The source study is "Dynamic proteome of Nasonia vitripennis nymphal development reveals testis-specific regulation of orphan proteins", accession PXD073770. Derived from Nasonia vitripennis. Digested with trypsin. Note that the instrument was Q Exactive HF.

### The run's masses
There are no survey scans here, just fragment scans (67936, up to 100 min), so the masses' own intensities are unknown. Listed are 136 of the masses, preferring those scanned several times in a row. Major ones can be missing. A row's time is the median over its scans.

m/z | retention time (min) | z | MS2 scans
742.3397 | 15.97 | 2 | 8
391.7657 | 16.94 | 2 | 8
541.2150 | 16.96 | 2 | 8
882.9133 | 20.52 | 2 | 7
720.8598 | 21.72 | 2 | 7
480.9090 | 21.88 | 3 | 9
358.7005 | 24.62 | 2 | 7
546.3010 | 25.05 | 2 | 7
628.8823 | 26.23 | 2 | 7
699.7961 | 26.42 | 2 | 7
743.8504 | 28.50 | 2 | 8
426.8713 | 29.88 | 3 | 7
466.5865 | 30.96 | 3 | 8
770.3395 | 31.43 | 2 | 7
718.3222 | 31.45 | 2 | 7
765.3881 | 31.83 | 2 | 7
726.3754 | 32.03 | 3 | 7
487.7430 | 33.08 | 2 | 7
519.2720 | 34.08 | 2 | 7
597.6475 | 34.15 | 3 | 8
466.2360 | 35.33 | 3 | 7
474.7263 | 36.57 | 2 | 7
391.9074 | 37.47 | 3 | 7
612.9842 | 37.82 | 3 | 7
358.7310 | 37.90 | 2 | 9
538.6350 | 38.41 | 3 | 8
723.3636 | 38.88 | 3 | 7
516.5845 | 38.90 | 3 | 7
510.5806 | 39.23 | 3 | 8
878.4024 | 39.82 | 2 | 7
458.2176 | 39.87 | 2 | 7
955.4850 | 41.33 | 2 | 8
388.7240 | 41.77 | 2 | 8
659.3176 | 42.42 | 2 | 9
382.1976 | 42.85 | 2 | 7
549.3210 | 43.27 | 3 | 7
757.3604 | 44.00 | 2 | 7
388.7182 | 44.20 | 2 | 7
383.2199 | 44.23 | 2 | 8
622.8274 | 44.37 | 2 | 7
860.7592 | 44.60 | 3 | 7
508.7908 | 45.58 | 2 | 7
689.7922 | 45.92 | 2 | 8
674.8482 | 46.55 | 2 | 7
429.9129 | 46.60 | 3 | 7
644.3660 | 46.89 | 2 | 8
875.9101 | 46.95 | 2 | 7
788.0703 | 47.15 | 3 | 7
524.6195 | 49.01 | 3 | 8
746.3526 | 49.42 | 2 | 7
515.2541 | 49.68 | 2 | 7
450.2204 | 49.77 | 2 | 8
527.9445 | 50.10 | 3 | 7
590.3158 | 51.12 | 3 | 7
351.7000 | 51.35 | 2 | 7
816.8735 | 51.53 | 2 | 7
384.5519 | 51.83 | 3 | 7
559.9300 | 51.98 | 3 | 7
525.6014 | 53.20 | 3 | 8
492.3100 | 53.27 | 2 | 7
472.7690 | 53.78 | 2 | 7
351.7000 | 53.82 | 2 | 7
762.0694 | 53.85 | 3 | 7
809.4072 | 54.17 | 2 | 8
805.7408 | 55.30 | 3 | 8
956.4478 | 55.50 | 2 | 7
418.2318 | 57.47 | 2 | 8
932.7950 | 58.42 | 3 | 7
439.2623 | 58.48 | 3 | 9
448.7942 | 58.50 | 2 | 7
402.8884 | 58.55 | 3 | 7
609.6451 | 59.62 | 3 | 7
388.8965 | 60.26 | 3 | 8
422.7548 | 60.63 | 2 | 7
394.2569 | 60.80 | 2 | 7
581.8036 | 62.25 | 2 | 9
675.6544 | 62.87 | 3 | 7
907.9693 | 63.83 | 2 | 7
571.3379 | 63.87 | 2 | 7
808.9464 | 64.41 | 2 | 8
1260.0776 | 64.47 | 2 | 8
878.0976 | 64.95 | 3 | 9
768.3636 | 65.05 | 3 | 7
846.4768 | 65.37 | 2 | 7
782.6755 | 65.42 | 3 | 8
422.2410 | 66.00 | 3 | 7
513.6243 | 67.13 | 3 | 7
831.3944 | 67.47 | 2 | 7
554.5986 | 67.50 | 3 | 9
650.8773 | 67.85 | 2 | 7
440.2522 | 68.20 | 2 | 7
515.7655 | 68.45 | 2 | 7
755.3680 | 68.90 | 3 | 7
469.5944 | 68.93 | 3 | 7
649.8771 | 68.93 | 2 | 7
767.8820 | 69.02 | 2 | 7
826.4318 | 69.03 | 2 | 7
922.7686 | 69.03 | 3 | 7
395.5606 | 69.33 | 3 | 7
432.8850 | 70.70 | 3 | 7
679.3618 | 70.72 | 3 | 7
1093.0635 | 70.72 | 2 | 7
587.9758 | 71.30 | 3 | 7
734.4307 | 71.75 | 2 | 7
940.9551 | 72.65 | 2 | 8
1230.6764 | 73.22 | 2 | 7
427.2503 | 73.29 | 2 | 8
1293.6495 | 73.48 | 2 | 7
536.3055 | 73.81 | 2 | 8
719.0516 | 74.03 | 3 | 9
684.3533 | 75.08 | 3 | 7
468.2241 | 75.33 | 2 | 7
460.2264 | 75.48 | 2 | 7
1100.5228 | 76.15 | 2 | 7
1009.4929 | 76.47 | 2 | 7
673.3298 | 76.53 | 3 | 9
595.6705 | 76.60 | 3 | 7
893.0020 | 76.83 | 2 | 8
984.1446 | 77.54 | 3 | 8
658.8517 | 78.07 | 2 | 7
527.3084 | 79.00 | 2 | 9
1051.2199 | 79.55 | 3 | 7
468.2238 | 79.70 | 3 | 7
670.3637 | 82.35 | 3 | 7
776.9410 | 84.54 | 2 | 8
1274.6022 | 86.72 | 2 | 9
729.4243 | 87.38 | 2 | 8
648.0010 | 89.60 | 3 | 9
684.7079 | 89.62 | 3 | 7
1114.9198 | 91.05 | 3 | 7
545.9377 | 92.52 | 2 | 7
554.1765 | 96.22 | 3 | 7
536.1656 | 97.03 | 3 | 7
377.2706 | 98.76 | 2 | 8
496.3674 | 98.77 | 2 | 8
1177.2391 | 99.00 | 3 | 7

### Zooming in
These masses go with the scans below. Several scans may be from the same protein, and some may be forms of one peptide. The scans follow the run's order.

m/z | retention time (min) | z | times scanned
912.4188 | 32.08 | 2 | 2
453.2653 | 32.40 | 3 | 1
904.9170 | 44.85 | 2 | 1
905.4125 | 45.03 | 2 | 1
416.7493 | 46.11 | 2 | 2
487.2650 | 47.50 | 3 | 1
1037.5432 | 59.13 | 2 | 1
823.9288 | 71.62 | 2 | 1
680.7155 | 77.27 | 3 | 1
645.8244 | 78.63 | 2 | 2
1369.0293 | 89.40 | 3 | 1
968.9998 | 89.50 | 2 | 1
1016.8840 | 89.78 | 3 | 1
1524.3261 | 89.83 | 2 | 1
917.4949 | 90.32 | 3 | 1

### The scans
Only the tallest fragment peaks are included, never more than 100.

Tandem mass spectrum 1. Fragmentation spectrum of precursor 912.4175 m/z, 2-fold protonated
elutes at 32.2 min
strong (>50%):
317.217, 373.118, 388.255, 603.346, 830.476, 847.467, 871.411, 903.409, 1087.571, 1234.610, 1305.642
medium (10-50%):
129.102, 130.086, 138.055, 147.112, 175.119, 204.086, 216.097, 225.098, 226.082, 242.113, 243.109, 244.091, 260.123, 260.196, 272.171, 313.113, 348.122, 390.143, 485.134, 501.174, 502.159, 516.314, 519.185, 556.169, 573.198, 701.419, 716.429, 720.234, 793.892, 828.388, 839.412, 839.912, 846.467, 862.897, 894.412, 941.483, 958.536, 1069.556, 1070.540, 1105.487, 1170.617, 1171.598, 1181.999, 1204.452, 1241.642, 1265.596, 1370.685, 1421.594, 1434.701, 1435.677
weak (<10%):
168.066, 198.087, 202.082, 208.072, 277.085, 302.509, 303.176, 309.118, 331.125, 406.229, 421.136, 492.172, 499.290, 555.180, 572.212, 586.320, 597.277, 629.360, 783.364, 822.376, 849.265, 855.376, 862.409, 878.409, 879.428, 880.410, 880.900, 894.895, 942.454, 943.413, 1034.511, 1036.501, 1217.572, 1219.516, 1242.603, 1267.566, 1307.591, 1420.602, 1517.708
Assigned peaks:
603.346	y6+
903.409	p-H2O++
1087.571	y10+
373.118	b3-NH3+
1234.610	y11+
388.255	y4+
317.217	y3+
1305.642	y12+
830.476	y8+
573.198	b5-NH3+
958.536	y9+
502.159	b4-NH3+
1170.617	y11-CH4SO+
716.429	y7+
147.112	y1+
129.102	y1-H2O+
516.314	y5+
243.109	b2+
1241.642	y12-CH4SO+
1434.701	y13+
1204.452	b10-NH3+
390.143	b3+
226.082	b2-NH3+
720.234	b6-NH3+
501.174	b4-H2O+
130.086	y1-NH3+
519.185	b4+
216.097	int. SQ
1070.540	y10-NH3+
1370.685	y13-CH4SO+
260.196	y2+
348.122	int. M(+15.99)EA
225.098	b2-H2O+
1069.556	y10-H2O+
277.085	int. M(+15.99)E
880.410	p-CH4SO++
572.212	b5-H2O+
1217.572	y11-NH3+
499.290	y5-NH3+
849.265	b7-NH3+
198.087	int. SQ-H2O
586.320	y6-NH3+
Ranked matches:
  QNM(+15.99)EAM(+15.99)EQNLSQAGIK [0.99]

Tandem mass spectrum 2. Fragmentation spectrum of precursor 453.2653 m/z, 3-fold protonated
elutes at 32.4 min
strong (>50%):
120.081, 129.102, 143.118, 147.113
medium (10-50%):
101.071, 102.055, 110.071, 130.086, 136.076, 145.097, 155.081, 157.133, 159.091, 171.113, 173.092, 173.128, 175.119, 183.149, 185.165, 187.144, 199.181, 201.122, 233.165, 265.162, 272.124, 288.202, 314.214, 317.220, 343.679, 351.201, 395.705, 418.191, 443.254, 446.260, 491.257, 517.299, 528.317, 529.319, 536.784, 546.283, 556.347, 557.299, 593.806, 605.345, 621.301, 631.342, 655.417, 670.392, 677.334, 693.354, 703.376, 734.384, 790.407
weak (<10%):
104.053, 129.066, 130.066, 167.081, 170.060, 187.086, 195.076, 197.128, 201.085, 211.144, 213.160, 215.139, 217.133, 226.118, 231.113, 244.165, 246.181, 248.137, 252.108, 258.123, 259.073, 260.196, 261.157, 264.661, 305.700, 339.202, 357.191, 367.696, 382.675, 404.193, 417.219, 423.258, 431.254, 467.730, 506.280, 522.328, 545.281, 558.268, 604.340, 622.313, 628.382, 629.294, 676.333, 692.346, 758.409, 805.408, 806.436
Assigned peaks:
129.102	b2++
147.113	y1+
517.299	y5+
159.091	imm(W)
703.376	y6+
130.086	y1-NH3+
556.347	b5+
343.679	y6-NH3++
272.124	int. AEA
102.055	imm(E)
655.417	b6+
317.220	y3+
446.260	y4+
246.181	y2+
357.191	int. VWA
Ranked matches:
  KKVAEVWAEAVK [0.99]

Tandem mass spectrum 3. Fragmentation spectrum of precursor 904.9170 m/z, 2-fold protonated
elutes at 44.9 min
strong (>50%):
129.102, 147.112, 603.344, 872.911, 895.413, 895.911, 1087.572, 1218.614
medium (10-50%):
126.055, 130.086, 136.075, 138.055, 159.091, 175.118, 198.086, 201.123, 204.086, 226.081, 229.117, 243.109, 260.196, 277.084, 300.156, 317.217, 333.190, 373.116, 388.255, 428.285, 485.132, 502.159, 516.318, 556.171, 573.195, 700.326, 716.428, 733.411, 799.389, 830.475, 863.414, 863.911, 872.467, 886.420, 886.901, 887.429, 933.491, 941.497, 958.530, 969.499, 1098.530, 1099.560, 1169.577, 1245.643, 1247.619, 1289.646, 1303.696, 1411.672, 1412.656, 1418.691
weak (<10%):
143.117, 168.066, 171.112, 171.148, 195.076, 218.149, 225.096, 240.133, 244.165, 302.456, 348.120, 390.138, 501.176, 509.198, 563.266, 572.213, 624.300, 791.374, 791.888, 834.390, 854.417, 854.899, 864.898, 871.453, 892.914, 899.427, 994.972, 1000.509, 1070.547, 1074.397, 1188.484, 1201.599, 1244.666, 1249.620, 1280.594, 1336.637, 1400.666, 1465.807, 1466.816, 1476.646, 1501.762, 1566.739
Assigned peaks:
1218.614	y11+
895.911	p-NH3++
1087.572	y10+
129.102	y1-H2O+
603.344	y6+
895.413	p-H2O++
147.112	y1+
373.116	b3-NH3+
573.195	b5-NH3+
502.159	b4-NH3+
958.530	y9+
1289.646	y12+
830.475	y8+
317.217	y3+
388.255	y4+
243.109	b2+
516.318	y5+
1418.691	y13+
941.497	y9-NH3+
277.084	int. M(+15.99)E
716.428	y7+
201.123	int. LS
226.081	b2-NH3+
130.086	y1-NH3+
260.196	y2+
1070.547	y10-NH3+
1074.397	b9-H2O+
348.120	int. M(+15.99)EA
225.096	b2-H2O+
572.213	b5-H2O+
143.117	int. GI-CO
171.112	int. GI
501.176	b4-H2O+
Ranked matches:
  QNM(+15.99)EAMEQNLSQAGIK as its M+1 isotope [0.99]

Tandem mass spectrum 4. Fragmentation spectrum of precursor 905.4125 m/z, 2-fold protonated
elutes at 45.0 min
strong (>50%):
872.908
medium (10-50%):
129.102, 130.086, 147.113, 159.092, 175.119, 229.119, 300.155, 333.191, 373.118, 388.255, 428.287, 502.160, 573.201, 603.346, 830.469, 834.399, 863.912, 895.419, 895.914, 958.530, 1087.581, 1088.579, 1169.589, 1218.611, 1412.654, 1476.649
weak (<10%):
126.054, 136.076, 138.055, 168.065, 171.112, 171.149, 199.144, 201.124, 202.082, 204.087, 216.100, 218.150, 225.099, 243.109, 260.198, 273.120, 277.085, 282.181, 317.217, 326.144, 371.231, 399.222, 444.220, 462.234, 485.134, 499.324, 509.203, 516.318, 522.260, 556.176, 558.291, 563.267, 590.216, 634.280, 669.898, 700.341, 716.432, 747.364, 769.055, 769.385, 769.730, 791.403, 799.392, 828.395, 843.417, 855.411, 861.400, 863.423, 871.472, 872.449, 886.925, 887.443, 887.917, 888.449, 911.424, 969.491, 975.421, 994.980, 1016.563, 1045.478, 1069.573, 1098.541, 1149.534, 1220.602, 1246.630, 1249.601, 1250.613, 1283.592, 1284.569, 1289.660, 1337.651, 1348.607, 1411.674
Assigned peaks:
129.102	y1-H2O+
895.914	p-NH3++
147.113	y1+
895.419	p-H2O++
603.346	y6+
1088.579	y10+ iso1
1218.611	y11+
1087.581	y10+
373.118	b3-NH3+
573.201	b5-NH3+
830.469	y8+
130.086	y1-NH3+
958.530	y9+
502.160	b4-NH3+
388.255	y4+
317.217	y3+
243.109	b2+
1289.660	y12+
260.198	y2+
716.432	y7+
1069.573	y10-H2O+
371.231	y4-NH3+
225.099	b2-H2O+
326.144	b3-CH4SO+
516.318	y5+
590.216	b5+
Ranked matches:
  QNM(+15.99)EAMEQNLSQAGIK as its M+2 isotope [0.45]
  Q(+0.98)NM(+15.99)EAMEQNLSQAGIK as its M+1 isotope [0.40]

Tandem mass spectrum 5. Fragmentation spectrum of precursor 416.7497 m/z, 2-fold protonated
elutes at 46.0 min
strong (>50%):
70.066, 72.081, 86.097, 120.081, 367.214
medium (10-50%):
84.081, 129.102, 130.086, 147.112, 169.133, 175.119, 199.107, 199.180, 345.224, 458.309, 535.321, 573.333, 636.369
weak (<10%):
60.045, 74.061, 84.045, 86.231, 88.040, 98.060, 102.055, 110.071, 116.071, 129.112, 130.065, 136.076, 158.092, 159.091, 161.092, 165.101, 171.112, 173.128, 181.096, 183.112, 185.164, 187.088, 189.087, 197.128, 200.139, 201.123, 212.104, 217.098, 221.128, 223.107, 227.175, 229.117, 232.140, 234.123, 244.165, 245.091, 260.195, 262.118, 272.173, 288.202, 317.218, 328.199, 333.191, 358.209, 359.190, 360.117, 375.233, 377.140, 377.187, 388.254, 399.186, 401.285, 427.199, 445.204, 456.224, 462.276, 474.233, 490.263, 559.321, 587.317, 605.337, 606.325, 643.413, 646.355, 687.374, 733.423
Assigned peaks:
367.214	y7++
120.081	imm(F)
72.081	imm(V)
70.066	imm(P)
86.097	imm(L/I)
636.369	y6+
129.102	y1-H2O+
147.112	y1+
535.321	y5+
169.133	a2+
130.086	y1-NH3+
199.107	int. PT
84.081	imm(K-NH3)
171.112	int. GI
197.128	b2+
733.423	y7+
388.254	y4+
317.218	y3+
260.195	y2+
474.233	int. PTFAG
358.209	y7-H2O++
587.317	int. PTFAGI
181.096	int. PT-H2O
74.061	imm(T)
Ranked matches:
  VPTFAGIK [0.99]
Probable second peptide in the scan: FNDILGR (2+, m/z 417.73): y1+ 175.119, y2+ 232.140, b2+ 262.118, y3+ 345.224, y4+ 458.309, y5+ 573.333, y6+ 687.374

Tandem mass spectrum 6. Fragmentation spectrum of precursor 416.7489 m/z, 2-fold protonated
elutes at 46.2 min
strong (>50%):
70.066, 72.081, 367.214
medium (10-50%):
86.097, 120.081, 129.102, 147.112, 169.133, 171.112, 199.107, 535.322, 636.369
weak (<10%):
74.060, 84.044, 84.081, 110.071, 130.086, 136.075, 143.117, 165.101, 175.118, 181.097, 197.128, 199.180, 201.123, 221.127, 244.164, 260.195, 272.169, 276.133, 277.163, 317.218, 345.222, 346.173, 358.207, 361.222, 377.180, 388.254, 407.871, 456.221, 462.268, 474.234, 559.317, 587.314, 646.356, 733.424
Same precursor as scan 5 and at about the same time. Recurring here: that scan's y1+, y2+, y3+, y4+, y5+, y6+, y7+ and y7++.
Assigned peaks:
367.214	y7++
70.066	imm(P)
72.081	imm(V)
636.369	y6+
86.097	imm(L/I)
120.081	imm(F)
535.322	y5+
147.112	y1+
169.133	a2+
129.102	y1-H2O+
171.112	int. GI
199.107	int. PT
733.424	y7+
388.254	y4+
130.086	y1-NH3+
197.128	b2+
317.218	y3+
143.117	int. GI-CO
84.081	imm(K-NH3)
474.234	int. PTFAG
587.314	int. PTFAGI
377.180	int. TFAG
260.195	y2+
346.173	int. PTF
181.097	int. PT-H2O
74.060	imm(T)
358.207	y7-H2O++
276.133	int. FAG
Ranked matches:
  VPTFAGIK [0.99]

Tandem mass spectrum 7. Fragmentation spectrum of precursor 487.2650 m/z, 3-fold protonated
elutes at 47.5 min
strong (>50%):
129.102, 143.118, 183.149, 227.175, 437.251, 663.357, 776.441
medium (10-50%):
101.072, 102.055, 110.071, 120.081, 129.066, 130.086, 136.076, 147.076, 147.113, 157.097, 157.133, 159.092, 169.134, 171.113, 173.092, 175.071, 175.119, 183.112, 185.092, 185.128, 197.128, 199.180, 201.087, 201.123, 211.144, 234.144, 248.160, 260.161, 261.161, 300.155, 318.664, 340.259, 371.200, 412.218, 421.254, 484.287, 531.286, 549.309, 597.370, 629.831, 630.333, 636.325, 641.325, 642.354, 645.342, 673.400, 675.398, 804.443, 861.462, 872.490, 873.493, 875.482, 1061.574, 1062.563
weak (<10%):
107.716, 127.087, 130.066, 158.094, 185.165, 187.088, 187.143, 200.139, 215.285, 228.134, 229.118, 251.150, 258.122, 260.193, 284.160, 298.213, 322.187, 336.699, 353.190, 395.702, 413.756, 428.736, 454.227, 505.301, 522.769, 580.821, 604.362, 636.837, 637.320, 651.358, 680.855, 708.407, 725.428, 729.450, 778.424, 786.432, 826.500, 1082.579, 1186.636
Assigned peaks:
129.102	y1-H2O+
143.118	a2+
875.482	y8+
171.113	b2+
159.092	imm(W)
804.443	y7+
147.113	y1+
531.286	y9++
1061.574	y9+
636.325	y11-H2O++
102.055	imm(E)
300.155	b3+
130.086	y1-NH3+
248.160	y2+
675.398	y6+
645.342	y11++
636.837	y11-NH3++
680.855	y12++
522.769	y9-NH3++
580.821	y10++
505.301	y4+
786.432	y7-H2O+
604.362	y5+
Ranked matches:
  VAEVWAEAVKETK [0.99]
Probable second peptide in the scan: VPINQVFR (2+, m/z 486.78): y1+ 175.119, b2+ 197.128, y2+ 322.187, y3+ 421.254, y5+ 663.357, y6+ 776.441, y7+ 873.493

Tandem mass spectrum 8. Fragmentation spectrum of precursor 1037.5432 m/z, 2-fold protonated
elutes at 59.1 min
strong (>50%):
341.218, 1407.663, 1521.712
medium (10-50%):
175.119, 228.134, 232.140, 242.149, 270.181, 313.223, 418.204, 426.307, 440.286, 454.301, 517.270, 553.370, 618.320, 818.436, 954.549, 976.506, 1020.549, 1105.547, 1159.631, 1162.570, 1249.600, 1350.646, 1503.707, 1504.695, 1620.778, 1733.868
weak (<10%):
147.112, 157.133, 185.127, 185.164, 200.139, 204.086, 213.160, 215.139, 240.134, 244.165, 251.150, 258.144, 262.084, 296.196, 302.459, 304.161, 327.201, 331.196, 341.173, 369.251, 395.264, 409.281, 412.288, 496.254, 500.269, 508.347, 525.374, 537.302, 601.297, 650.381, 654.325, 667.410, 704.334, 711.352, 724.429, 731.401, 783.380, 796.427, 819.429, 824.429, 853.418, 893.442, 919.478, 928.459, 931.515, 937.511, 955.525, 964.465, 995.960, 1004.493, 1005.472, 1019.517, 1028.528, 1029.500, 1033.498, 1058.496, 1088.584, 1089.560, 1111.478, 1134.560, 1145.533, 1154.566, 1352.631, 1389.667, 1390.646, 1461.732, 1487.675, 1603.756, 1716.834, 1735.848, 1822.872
Assigned peaks:
1521.712	y15+
341.218	b4+
1407.663	y14+
1620.778	y16+
1249.600	y12+
313.223	a4+
1162.570	y11+
976.506	y9+
618.320	y5+
242.149	b3+
454.301	b5+
1733.868	y17+
418.204	y3+
1350.646	y13+
175.119	y1+
1504.695	y15-NH3+
818.436	y7+
426.307	a5+
228.134	int. AGV
270.181	int. GVL
553.370	b6+
1105.547	y10+
517.270	y4+
1503.707	y15-H2O+
185.127	b2+
1028.528	p-H2O++
1603.756	y16-NH3+
919.478	y8+
1716.834	y17-NH3+
1389.667	y14-H2O+
327.201	int. LVN
731.401	y6+
185.164	int. VL-CO
525.374	a6+
213.160	int. VL
667.410	b7+
304.161	y2+
1390.646	y14-NH3+
369.251	int. GVLV
650.381	b7-NH3+
704.334	y14++
1145.533	y11-NH3+
724.429	b8+
215.139	int. LT
601.297	y5-NH3+
157.133	a2+
Ranked matches:
  IAGVLVNGTSGEGTSLTVNER [0.99]

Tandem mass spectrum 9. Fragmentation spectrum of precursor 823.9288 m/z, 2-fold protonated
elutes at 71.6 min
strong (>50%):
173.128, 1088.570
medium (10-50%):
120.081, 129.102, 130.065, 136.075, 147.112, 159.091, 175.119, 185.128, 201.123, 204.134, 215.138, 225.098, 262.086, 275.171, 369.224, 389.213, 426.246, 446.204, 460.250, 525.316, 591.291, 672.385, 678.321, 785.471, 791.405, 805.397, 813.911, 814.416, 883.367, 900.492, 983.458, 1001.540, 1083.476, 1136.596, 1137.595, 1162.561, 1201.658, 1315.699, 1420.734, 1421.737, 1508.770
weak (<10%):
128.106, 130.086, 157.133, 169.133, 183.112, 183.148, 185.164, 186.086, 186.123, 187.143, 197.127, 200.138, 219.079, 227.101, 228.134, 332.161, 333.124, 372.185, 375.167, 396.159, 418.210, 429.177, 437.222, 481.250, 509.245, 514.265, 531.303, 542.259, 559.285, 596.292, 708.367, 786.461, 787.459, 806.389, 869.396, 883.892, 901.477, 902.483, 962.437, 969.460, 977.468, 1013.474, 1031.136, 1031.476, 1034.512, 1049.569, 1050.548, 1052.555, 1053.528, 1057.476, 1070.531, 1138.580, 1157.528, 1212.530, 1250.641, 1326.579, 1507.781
Assigned peaks:
1088.570	y10+
426.246	y4+
120.081	imm(F)
1001.540	y9+
1315.699	y12+
672.385	y6+
175.119	y1+
446.204	b4+
785.471	y7+
1201.658	y11+
369.224	y3+
900.492	y8+
525.316	y5+
185.128	b2+
333.124	int. AM(+15.99)N
375.167	int. M(+15.99)NL
542.259	b5-NH3+
559.285	b5+
332.161	b3+
418.210	a4+
429.177	b4-NH3+
157.133	a2+
Ranked matches:
  IAM(+15.99)NLSTDIFVGPPR [0.99]
Probable second peptide in the scan: HSGNLSFDEIVSIAR (2+, m/z 822.92): b2+ 225.098, b5+ 509.245, y10+ 1136.596, y13+ 1420.734, y14+ 1507.781

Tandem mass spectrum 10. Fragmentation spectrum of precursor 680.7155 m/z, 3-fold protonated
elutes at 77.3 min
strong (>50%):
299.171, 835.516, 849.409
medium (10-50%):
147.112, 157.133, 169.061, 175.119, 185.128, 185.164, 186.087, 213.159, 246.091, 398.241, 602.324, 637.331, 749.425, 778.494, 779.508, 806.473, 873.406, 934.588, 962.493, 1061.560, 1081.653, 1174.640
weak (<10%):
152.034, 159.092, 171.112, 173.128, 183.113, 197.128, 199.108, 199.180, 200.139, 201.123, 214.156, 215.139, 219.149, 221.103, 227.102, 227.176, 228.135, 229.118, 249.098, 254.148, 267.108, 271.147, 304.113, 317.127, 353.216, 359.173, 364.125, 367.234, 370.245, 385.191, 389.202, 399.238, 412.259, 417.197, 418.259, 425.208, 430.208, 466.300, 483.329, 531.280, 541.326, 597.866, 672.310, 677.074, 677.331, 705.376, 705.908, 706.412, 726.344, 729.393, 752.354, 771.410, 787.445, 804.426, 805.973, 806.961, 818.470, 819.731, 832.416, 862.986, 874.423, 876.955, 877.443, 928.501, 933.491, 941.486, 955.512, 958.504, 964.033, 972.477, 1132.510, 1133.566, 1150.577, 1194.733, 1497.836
Assigned peaks:
835.516	y8+
778.494	y7+
185.128	b2+
1081.653	y10+
934.588	y9+
749.425	y14++
157.133	a2+
147.112	y1+
806.473	y15++ iso1
862.986	y16++
928.501	y17++
317.127	int. AMN
805.973	y15++
706.412	y13++ iso1
705.908	y13++
964.033	y18++
417.197	int. LSTD
430.208	b4+
1194.733	y11+
254.148	int. VGP
541.326	y10++
304.113	int. STD
418.259	y8++
1497.836	y14+
359.173	int. MNL
941.486	b9-H2O+
597.866	y11++
955.512	y18-NH3++
Ranked matches:
  IAMNLSTDIFVGPPRAPLK [0.99]

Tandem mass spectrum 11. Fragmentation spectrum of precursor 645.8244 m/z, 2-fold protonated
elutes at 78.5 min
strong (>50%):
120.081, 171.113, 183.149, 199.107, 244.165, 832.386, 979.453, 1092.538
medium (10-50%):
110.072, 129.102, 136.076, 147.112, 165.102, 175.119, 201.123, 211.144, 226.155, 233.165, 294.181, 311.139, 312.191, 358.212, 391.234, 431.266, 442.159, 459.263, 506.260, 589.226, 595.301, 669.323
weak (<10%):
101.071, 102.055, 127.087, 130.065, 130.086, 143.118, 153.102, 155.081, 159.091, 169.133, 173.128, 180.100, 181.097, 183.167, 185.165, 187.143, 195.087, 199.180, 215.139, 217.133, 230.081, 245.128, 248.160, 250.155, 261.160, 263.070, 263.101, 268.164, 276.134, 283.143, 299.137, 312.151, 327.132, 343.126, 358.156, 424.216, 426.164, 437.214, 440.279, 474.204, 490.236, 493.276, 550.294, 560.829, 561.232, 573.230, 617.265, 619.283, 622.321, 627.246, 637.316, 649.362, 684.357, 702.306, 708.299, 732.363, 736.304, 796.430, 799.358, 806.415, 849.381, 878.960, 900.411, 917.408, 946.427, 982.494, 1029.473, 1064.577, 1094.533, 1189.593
Assigned peaks:
979.453	y7+
244.165	y2+
171.113	a2+
120.081	imm(F)
183.149	int. PL-CO
832.386	y6+
199.107	b2+
1092.538	y8+
211.144	int. PL
312.191	b3+
391.234	y3+
136.076	imm(Y)
129.102	y1-H2O+
669.323	y5+
147.112	y1+
442.159	int. YYD
595.301	y9++
226.155	y2-H2O+
589.226	int. FYYD
294.181	b3-H2O+
233.165	int. LF-CO
358.212	int. PLF
506.260	y4+
459.263	b4+
311.139	int. FY
431.266	a4+
261.160	int. LF
283.143	int. FY-CO
900.411	b7+
130.086	y1-NH3+
1189.593	y9+
426.164	int. YDF
622.321	b5+
181.097	b2-H2O+
327.132	int. YY
245.128	int. FP
490.236	y7++
1029.473	b8-H2O+
299.137	int. YY-CO
637.316	p-NH3++
217.133	int. FP-CO
474.204	int. FYY
263.101	int. DF
Ranked matches:
  TPLFYYDFPK [0.99]

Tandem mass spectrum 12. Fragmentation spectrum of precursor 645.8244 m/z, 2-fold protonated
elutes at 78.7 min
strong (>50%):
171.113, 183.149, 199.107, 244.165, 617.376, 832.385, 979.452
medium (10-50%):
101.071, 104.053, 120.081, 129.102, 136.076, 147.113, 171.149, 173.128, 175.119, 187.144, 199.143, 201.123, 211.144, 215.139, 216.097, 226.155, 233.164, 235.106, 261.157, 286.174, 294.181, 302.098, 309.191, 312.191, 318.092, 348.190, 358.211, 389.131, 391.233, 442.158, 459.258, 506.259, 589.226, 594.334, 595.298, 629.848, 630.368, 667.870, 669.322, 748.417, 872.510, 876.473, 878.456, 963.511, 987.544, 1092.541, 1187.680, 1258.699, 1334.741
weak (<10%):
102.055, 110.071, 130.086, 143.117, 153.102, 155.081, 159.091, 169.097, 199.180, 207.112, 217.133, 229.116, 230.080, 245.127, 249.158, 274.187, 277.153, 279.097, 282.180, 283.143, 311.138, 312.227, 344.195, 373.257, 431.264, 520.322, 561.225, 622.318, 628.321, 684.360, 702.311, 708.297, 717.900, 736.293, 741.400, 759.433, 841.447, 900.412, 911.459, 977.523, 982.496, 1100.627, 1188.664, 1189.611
Same precursor as scan 11 and at about the same time. Shared peaks include scan 11's y2+, y3+, y4+, y5+, y6+, y7+, y8+ and y9++.
Assigned peaks:
979.452	y7+
244.165	y2+
832.385	y6+
171.113	a2+
183.149	int. PL-CO
199.107	b2+
120.081	imm(F)
1092.541	y8+
312.191	b3+
211.144	int. PL
391.233	y3+
129.102	y1-H2O+
136.076	imm(Y)
669.322	y5+
147.113	y1+
226.155	y2-H2O+
595.298	y9++
442.158	int. YYD
589.226	int. FYYD
233.164	int. LF-CO
294.181	b3-H2O+
358.211	int. PLF
506.259	y4+
261.157	int. LF
459.258	b4+
431.264	a4+
245.127	int. FP
130.086	y1-NH3+
311.138	int. FY
900.412	b7+
283.143	int. FY-CO
279.097	int. YD
622.318	b5+
217.133	int. FP-CO
Ranked matches:
  TPLFYYDFPK [0.99]

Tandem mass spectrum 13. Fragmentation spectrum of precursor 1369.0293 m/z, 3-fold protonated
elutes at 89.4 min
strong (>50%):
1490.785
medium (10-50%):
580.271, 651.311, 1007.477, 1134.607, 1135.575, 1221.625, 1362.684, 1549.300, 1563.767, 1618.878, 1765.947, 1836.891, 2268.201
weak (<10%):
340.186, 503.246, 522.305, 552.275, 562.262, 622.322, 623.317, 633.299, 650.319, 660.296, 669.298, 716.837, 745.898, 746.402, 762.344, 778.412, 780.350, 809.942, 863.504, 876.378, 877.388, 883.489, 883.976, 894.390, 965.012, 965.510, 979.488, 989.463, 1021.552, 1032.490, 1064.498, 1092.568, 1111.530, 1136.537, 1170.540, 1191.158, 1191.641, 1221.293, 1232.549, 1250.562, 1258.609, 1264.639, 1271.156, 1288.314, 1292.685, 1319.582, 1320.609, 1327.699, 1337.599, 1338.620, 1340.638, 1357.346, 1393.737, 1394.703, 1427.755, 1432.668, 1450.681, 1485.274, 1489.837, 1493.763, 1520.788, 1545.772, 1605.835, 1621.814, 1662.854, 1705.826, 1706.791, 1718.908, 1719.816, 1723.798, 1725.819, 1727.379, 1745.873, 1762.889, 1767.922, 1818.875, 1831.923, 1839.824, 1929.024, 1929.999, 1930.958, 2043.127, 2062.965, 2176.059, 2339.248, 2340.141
Assigned peaks:
1490.785	y13+
1836.891	b17+
1007.477	b9+
1134.607	y19++
1549.300	y27++
1618.878	y14+
651.311	b6+
2268.201	y19+
1765.947	y15+
1362.684	p-H2O+++
580.271	b5+
1563.767	b15+
863.504	y7+
780.350	b7+
1191.641	y10+
1250.562	b12+
1929.024	y16+
340.186	int. LPE
894.390	b8+
778.412	int. PELYFK
809.942	y14++
1723.798	b16+
1762.889	y31++
1427.755	y24++
1450.681	b14+
1432.668	b14-H2O+
1092.568	y9+
989.463	b9-H2O+
1727.379	b31++
1271.156	y21++
1327.699	y22++
1818.875	b17-H2O+
1605.835	y28++
522.305	y4+
1662.854	y29++
1064.498	b10+
650.319	int. PELYF
877.388	b8-H2O+ iso1
965.510	y16++ iso1
1191.158	y20++
1393.737	y12+
503.246	int. PELY
1337.599	b13+
552.275	a5+
1545.772	b15-H2O+
562.262	b5-H2O+
746.402	y13++ iso1
1520.788	y26++
1319.582	b13-H2O+
979.488	a9+
1292.685	y11+
623.317	a6+
1485.274	y25++
2176.059	b20+
762.344	b7-H2O+
1021.552	y17++
876.378	b8-H2O+
660.296	b13-H2O++
883.489	y15++
1232.549	b12-H2O+
669.298	b13++
716.837	b14-H2O++
745.898	y13++
965.012	y16++
2062.965	b19+
633.299	b6-H2O+
1706.791	b16-NH3+
Ranked matches:
  ELAEHAENLGADSILC(+57.02)LPELYFKPTTVNDLVEYLAR as its M+1 isotope [0.99]

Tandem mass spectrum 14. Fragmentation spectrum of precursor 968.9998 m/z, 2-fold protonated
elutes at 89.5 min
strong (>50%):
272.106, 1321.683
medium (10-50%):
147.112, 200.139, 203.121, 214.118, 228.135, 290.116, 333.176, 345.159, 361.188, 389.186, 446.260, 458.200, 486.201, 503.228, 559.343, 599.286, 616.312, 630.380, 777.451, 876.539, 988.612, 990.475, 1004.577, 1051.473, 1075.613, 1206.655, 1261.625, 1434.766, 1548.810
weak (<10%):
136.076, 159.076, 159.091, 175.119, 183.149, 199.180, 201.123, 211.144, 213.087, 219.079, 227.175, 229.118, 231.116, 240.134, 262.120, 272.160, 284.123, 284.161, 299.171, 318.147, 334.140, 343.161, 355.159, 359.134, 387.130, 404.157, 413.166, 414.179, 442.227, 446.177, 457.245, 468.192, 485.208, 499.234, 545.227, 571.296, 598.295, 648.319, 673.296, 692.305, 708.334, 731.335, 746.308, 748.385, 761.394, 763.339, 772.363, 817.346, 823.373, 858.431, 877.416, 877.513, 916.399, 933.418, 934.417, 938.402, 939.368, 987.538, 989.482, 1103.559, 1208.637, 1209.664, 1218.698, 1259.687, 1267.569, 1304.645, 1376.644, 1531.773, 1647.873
Assigned peaks:
1321.683	y12+
272.106	b3-H2O+
1548.810	y14+
1075.613	y10+
333.176	y3+
777.451	y7+
290.116	b3+
1206.655	y11+
1004.577	y9+
446.260	y4+
559.343	y5+
630.380	y6+
1434.766	y13+
389.186	b4+
486.201	b5-NH3+
616.312	b6+
361.188	a4+
503.228	b5+
214.118	int. VN
345.159	int. MVN
200.139	int. NI-CO
147.112	y1+
599.286	b6-NH3+
228.135	int. NI
203.121	int. MV-CO
219.079	int. SM
201.123	int. ID-CO
1647.873	y15+
159.076	b2+
343.161	int. NID
299.171	int. AQV
731.335	b7+
598.295	b6-H2O+
227.175	int. LI
231.116	int. MV
229.118	int. ID
1531.773	y14-NH3+
199.180	int. LI-CO
442.227	int. VNID
318.147	int. SMV
1304.645	y12-NH3+
262.120	a3+
933.418	b9+
Ranked matches:
  ASMVNIDMAQVFALIGEK [0.99]

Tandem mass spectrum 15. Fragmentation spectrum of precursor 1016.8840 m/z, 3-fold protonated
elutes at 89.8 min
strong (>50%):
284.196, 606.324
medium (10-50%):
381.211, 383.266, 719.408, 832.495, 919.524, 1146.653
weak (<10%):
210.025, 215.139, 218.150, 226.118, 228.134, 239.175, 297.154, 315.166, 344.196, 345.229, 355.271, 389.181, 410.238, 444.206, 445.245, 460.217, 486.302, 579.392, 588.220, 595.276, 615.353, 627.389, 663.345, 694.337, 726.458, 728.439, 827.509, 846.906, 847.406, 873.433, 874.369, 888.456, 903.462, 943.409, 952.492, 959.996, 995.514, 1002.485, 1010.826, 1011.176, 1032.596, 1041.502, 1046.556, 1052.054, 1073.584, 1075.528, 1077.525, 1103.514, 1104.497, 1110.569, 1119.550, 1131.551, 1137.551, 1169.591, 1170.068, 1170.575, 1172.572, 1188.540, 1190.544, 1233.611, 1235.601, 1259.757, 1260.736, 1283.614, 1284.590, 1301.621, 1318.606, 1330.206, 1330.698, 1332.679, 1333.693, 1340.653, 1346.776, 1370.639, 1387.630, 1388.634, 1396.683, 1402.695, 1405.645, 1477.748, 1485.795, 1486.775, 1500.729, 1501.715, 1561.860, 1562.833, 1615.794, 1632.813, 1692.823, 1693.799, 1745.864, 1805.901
Assigned peaks:
606.324	y5+
284.196	b3+
919.524	y8+
719.408	y6+
1146.653	y10+
383.266	b4+
832.495	y7+
381.211	y3+
389.181	int. PQY
827.509	b8+
1032.596	y9+
445.245	int. PVFT
460.217	int. TPFN
226.118	int. PQ
355.271	a4+
1346.776	y12+
344.196	int. PVF
726.458	b7+
1332.679	y24++
1259.757	y11+
228.134	int. LN
1110.569	y20++
218.150	y2+
1561.860	y14+
1486.775	y27-NH3++
297.154	int. SLN-H2O
1485.795	b14+
579.392	b6+
315.166	int. SLN
Ranked matches:
  GLIVPVFTPFNNDASQSLNLSIIPQYAK as its M+2 isotope [0.98]

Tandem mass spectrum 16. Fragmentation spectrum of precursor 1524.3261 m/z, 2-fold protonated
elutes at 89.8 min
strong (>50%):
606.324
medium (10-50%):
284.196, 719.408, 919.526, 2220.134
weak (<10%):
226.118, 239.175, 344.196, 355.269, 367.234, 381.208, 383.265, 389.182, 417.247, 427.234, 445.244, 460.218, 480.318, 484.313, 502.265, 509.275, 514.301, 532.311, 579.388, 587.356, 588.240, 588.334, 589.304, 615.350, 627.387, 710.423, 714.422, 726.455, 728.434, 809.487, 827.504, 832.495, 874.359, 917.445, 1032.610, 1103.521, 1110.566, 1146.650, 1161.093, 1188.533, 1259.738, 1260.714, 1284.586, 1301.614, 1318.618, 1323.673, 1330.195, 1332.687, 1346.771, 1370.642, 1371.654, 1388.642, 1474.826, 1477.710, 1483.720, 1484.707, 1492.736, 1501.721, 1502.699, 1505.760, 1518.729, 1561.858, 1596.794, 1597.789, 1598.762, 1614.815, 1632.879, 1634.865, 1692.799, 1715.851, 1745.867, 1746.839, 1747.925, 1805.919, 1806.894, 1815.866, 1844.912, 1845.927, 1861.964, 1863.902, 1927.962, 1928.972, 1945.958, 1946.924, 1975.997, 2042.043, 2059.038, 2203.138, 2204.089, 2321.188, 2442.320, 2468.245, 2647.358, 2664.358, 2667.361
Assigned peaks:
606.324	y5+
284.196	b3+
2220.134	y20+
719.408	y6+
919.526	y8+
2664.358	y24+
445.244	int. PVFT
1146.650	y10+
383.265	b4+
381.208	y3+
344.196	int. PVF
827.504	b8+
1346.771	y12+
460.218	int. TPFN
389.182	int. PQY
2321.188	y21+
1332.687	y24++
1632.879	y15+
1561.858	y14+
226.118	int. PQ
1110.566	y20++
832.495	y7+
480.318	b5+
2468.245	y22+
1861.964	y17+
726.455	b7+
355.269	a4+
1747.925	y16+
1259.738	y11+
1975.997	y18+
1032.610	y9+
1474.826	y13+
579.388	b6+
2647.358	y24-NH3+
509.275	y4+
588.240	int. PFNND
502.265	int. IPQY
1161.093	y21++
1323.673	y24-H2O++
809.487	b8-H2O+
589.304	y5-NH3+
Ranked matches:
  GLIVPVFTPFNNDASQSLNLSIIPQYAK as its M+1 isotope [0.99]

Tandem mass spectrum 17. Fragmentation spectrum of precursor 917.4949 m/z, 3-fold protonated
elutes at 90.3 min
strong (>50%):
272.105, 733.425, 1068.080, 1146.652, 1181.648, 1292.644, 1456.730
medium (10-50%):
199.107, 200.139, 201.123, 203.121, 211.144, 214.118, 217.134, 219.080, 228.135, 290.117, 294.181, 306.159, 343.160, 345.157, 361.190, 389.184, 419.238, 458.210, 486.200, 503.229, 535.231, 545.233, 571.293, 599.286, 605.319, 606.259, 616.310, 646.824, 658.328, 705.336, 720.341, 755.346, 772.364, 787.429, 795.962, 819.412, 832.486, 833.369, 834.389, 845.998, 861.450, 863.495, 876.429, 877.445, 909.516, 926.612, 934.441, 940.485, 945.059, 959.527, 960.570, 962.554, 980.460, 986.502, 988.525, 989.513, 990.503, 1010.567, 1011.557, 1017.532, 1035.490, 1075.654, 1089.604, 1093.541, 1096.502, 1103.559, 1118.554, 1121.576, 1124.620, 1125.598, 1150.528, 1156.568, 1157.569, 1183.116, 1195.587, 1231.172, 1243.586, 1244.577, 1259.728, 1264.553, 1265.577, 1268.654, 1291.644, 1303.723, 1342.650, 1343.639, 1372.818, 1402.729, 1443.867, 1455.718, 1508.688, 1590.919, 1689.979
Relative to scan 14, the neutral mass is about 813.48 Da heavier. Recurring here: that scan's b3+, b4+, b5+ and b6+. Shifted by that mass: scan 14's y1+ to 960.570 (y9+ here), y3+ to 1146.652 (y11+ here), y4+ to 1259.728 (y12+ here), y5+ to 1372.818 (y13+ here), y6+ to 1443.867 (y14+ here).
Assigned peaks:
1068.080	y20++
272.105	b3-H2O+
1146.652	y11+
733.425	y7+
1181.648	y22++
1259.728	y12+
1124.620	y21++
290.117	b3+
1590.919	y15+
1443.867	y14+
945.059	y18++
486.200	b5-NH3+
1010.567	y19++
1372.818	y13+
960.570	y9+
361.190	a4+
616.310	b6+
832.486	y8+
909.516	y17++
389.184	b4+
1689.979	y16+
1231.172	y23++
795.962	y15++
503.229	b5+
599.286	b6-NH3+
345.157	int. MVN
343.160	int. NID
Ranked matches:
  ASMVNIDMAQVFALIGEKVPTFAGIK [0.99]

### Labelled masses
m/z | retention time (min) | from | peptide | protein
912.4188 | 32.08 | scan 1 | QNM(+15.99)EAM(+15.99)EQNLSQAGIK | N-acetylneuraminate lyase (A0A7M7IZJ8)
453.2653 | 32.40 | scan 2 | KKVAEVWAEAVK | N-acetylneuraminate lyase (A0A7M7IZJ8)
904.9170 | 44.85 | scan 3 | QNM(+15.99)EAMEQNLSQAGIK as its M+1 isotope | N-acetylneuraminate lyase (A0A7M7IZJ8)
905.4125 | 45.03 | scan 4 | QNM(+15.99)EAMEQNLSQAGIK as its M+2 isotope (uncertain) | N-acetylneuraminate lyase (A0A7M7IZJ8)
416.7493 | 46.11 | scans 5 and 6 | VPTFAGIK | N-acetylneuraminate lyase (A0A7M7IZJ8)
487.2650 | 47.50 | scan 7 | VAEVWAEAVKETK | N-acetylneuraminate lyase (A0A7M7IZJ8)
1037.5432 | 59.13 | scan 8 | IAGVLVNGTSGEGTSLTVNER | N-acetylneuraminate lyase (A0A7M7IZJ8)
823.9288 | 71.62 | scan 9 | IAM(+15.99)NLSTDIFVGPPR | N-acetylneuraminate lyase (A0A7M7IZJ8)
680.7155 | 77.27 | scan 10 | IAMNLSTDIFVGPPRAPLK | N-acetylneuraminate lyase (A0A7M7IZJ8)
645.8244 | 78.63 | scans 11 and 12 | TPLFYYDFPK | N-acetylneuraminate lyase (A0A7M7IZJ8)
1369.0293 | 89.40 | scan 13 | ELAEHAENLGADSILC(+57.02)LPELYFKPTTVNDLVEYLAR as its M+1 isotope | N-acetylneuraminate lyase (A0A7M7IZJ8)
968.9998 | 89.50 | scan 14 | ASMVNIDMAQVFALIGEK | N-acetylneuraminate lyase (A0A7M7IZJ8)
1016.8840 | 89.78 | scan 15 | GLIVPVFTPFNNDASQSLNLSIIPQYAK as its M+2 isotope | N-acetylneuraminate lyase (A0A7M7IZJ8)
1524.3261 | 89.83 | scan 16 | GLIVPVFTPFNNDASQSLNLSIIPQYAK as its M+1 isotope | N-acetylneuraminate lyase (A0A7M7IZJ8)
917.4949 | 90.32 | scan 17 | ASMVNIDMAQVFALIGEKVPTFAGIK | N-acetylneuraminate lyase (A0A7M7IZJ8)

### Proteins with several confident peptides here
- Scans 1, 2, 3, 4, 5, 6, 7, 8, 9, 10, 11, 12, 13, 14, 15, 16 and 17: 12 peptides of N-acetylneuraminate lyase (A0A7M7IZJ8). These scans cover residues 10-37, 44-79, 96-131, 139-174, 265-283 and 288-303 of its 316 residues.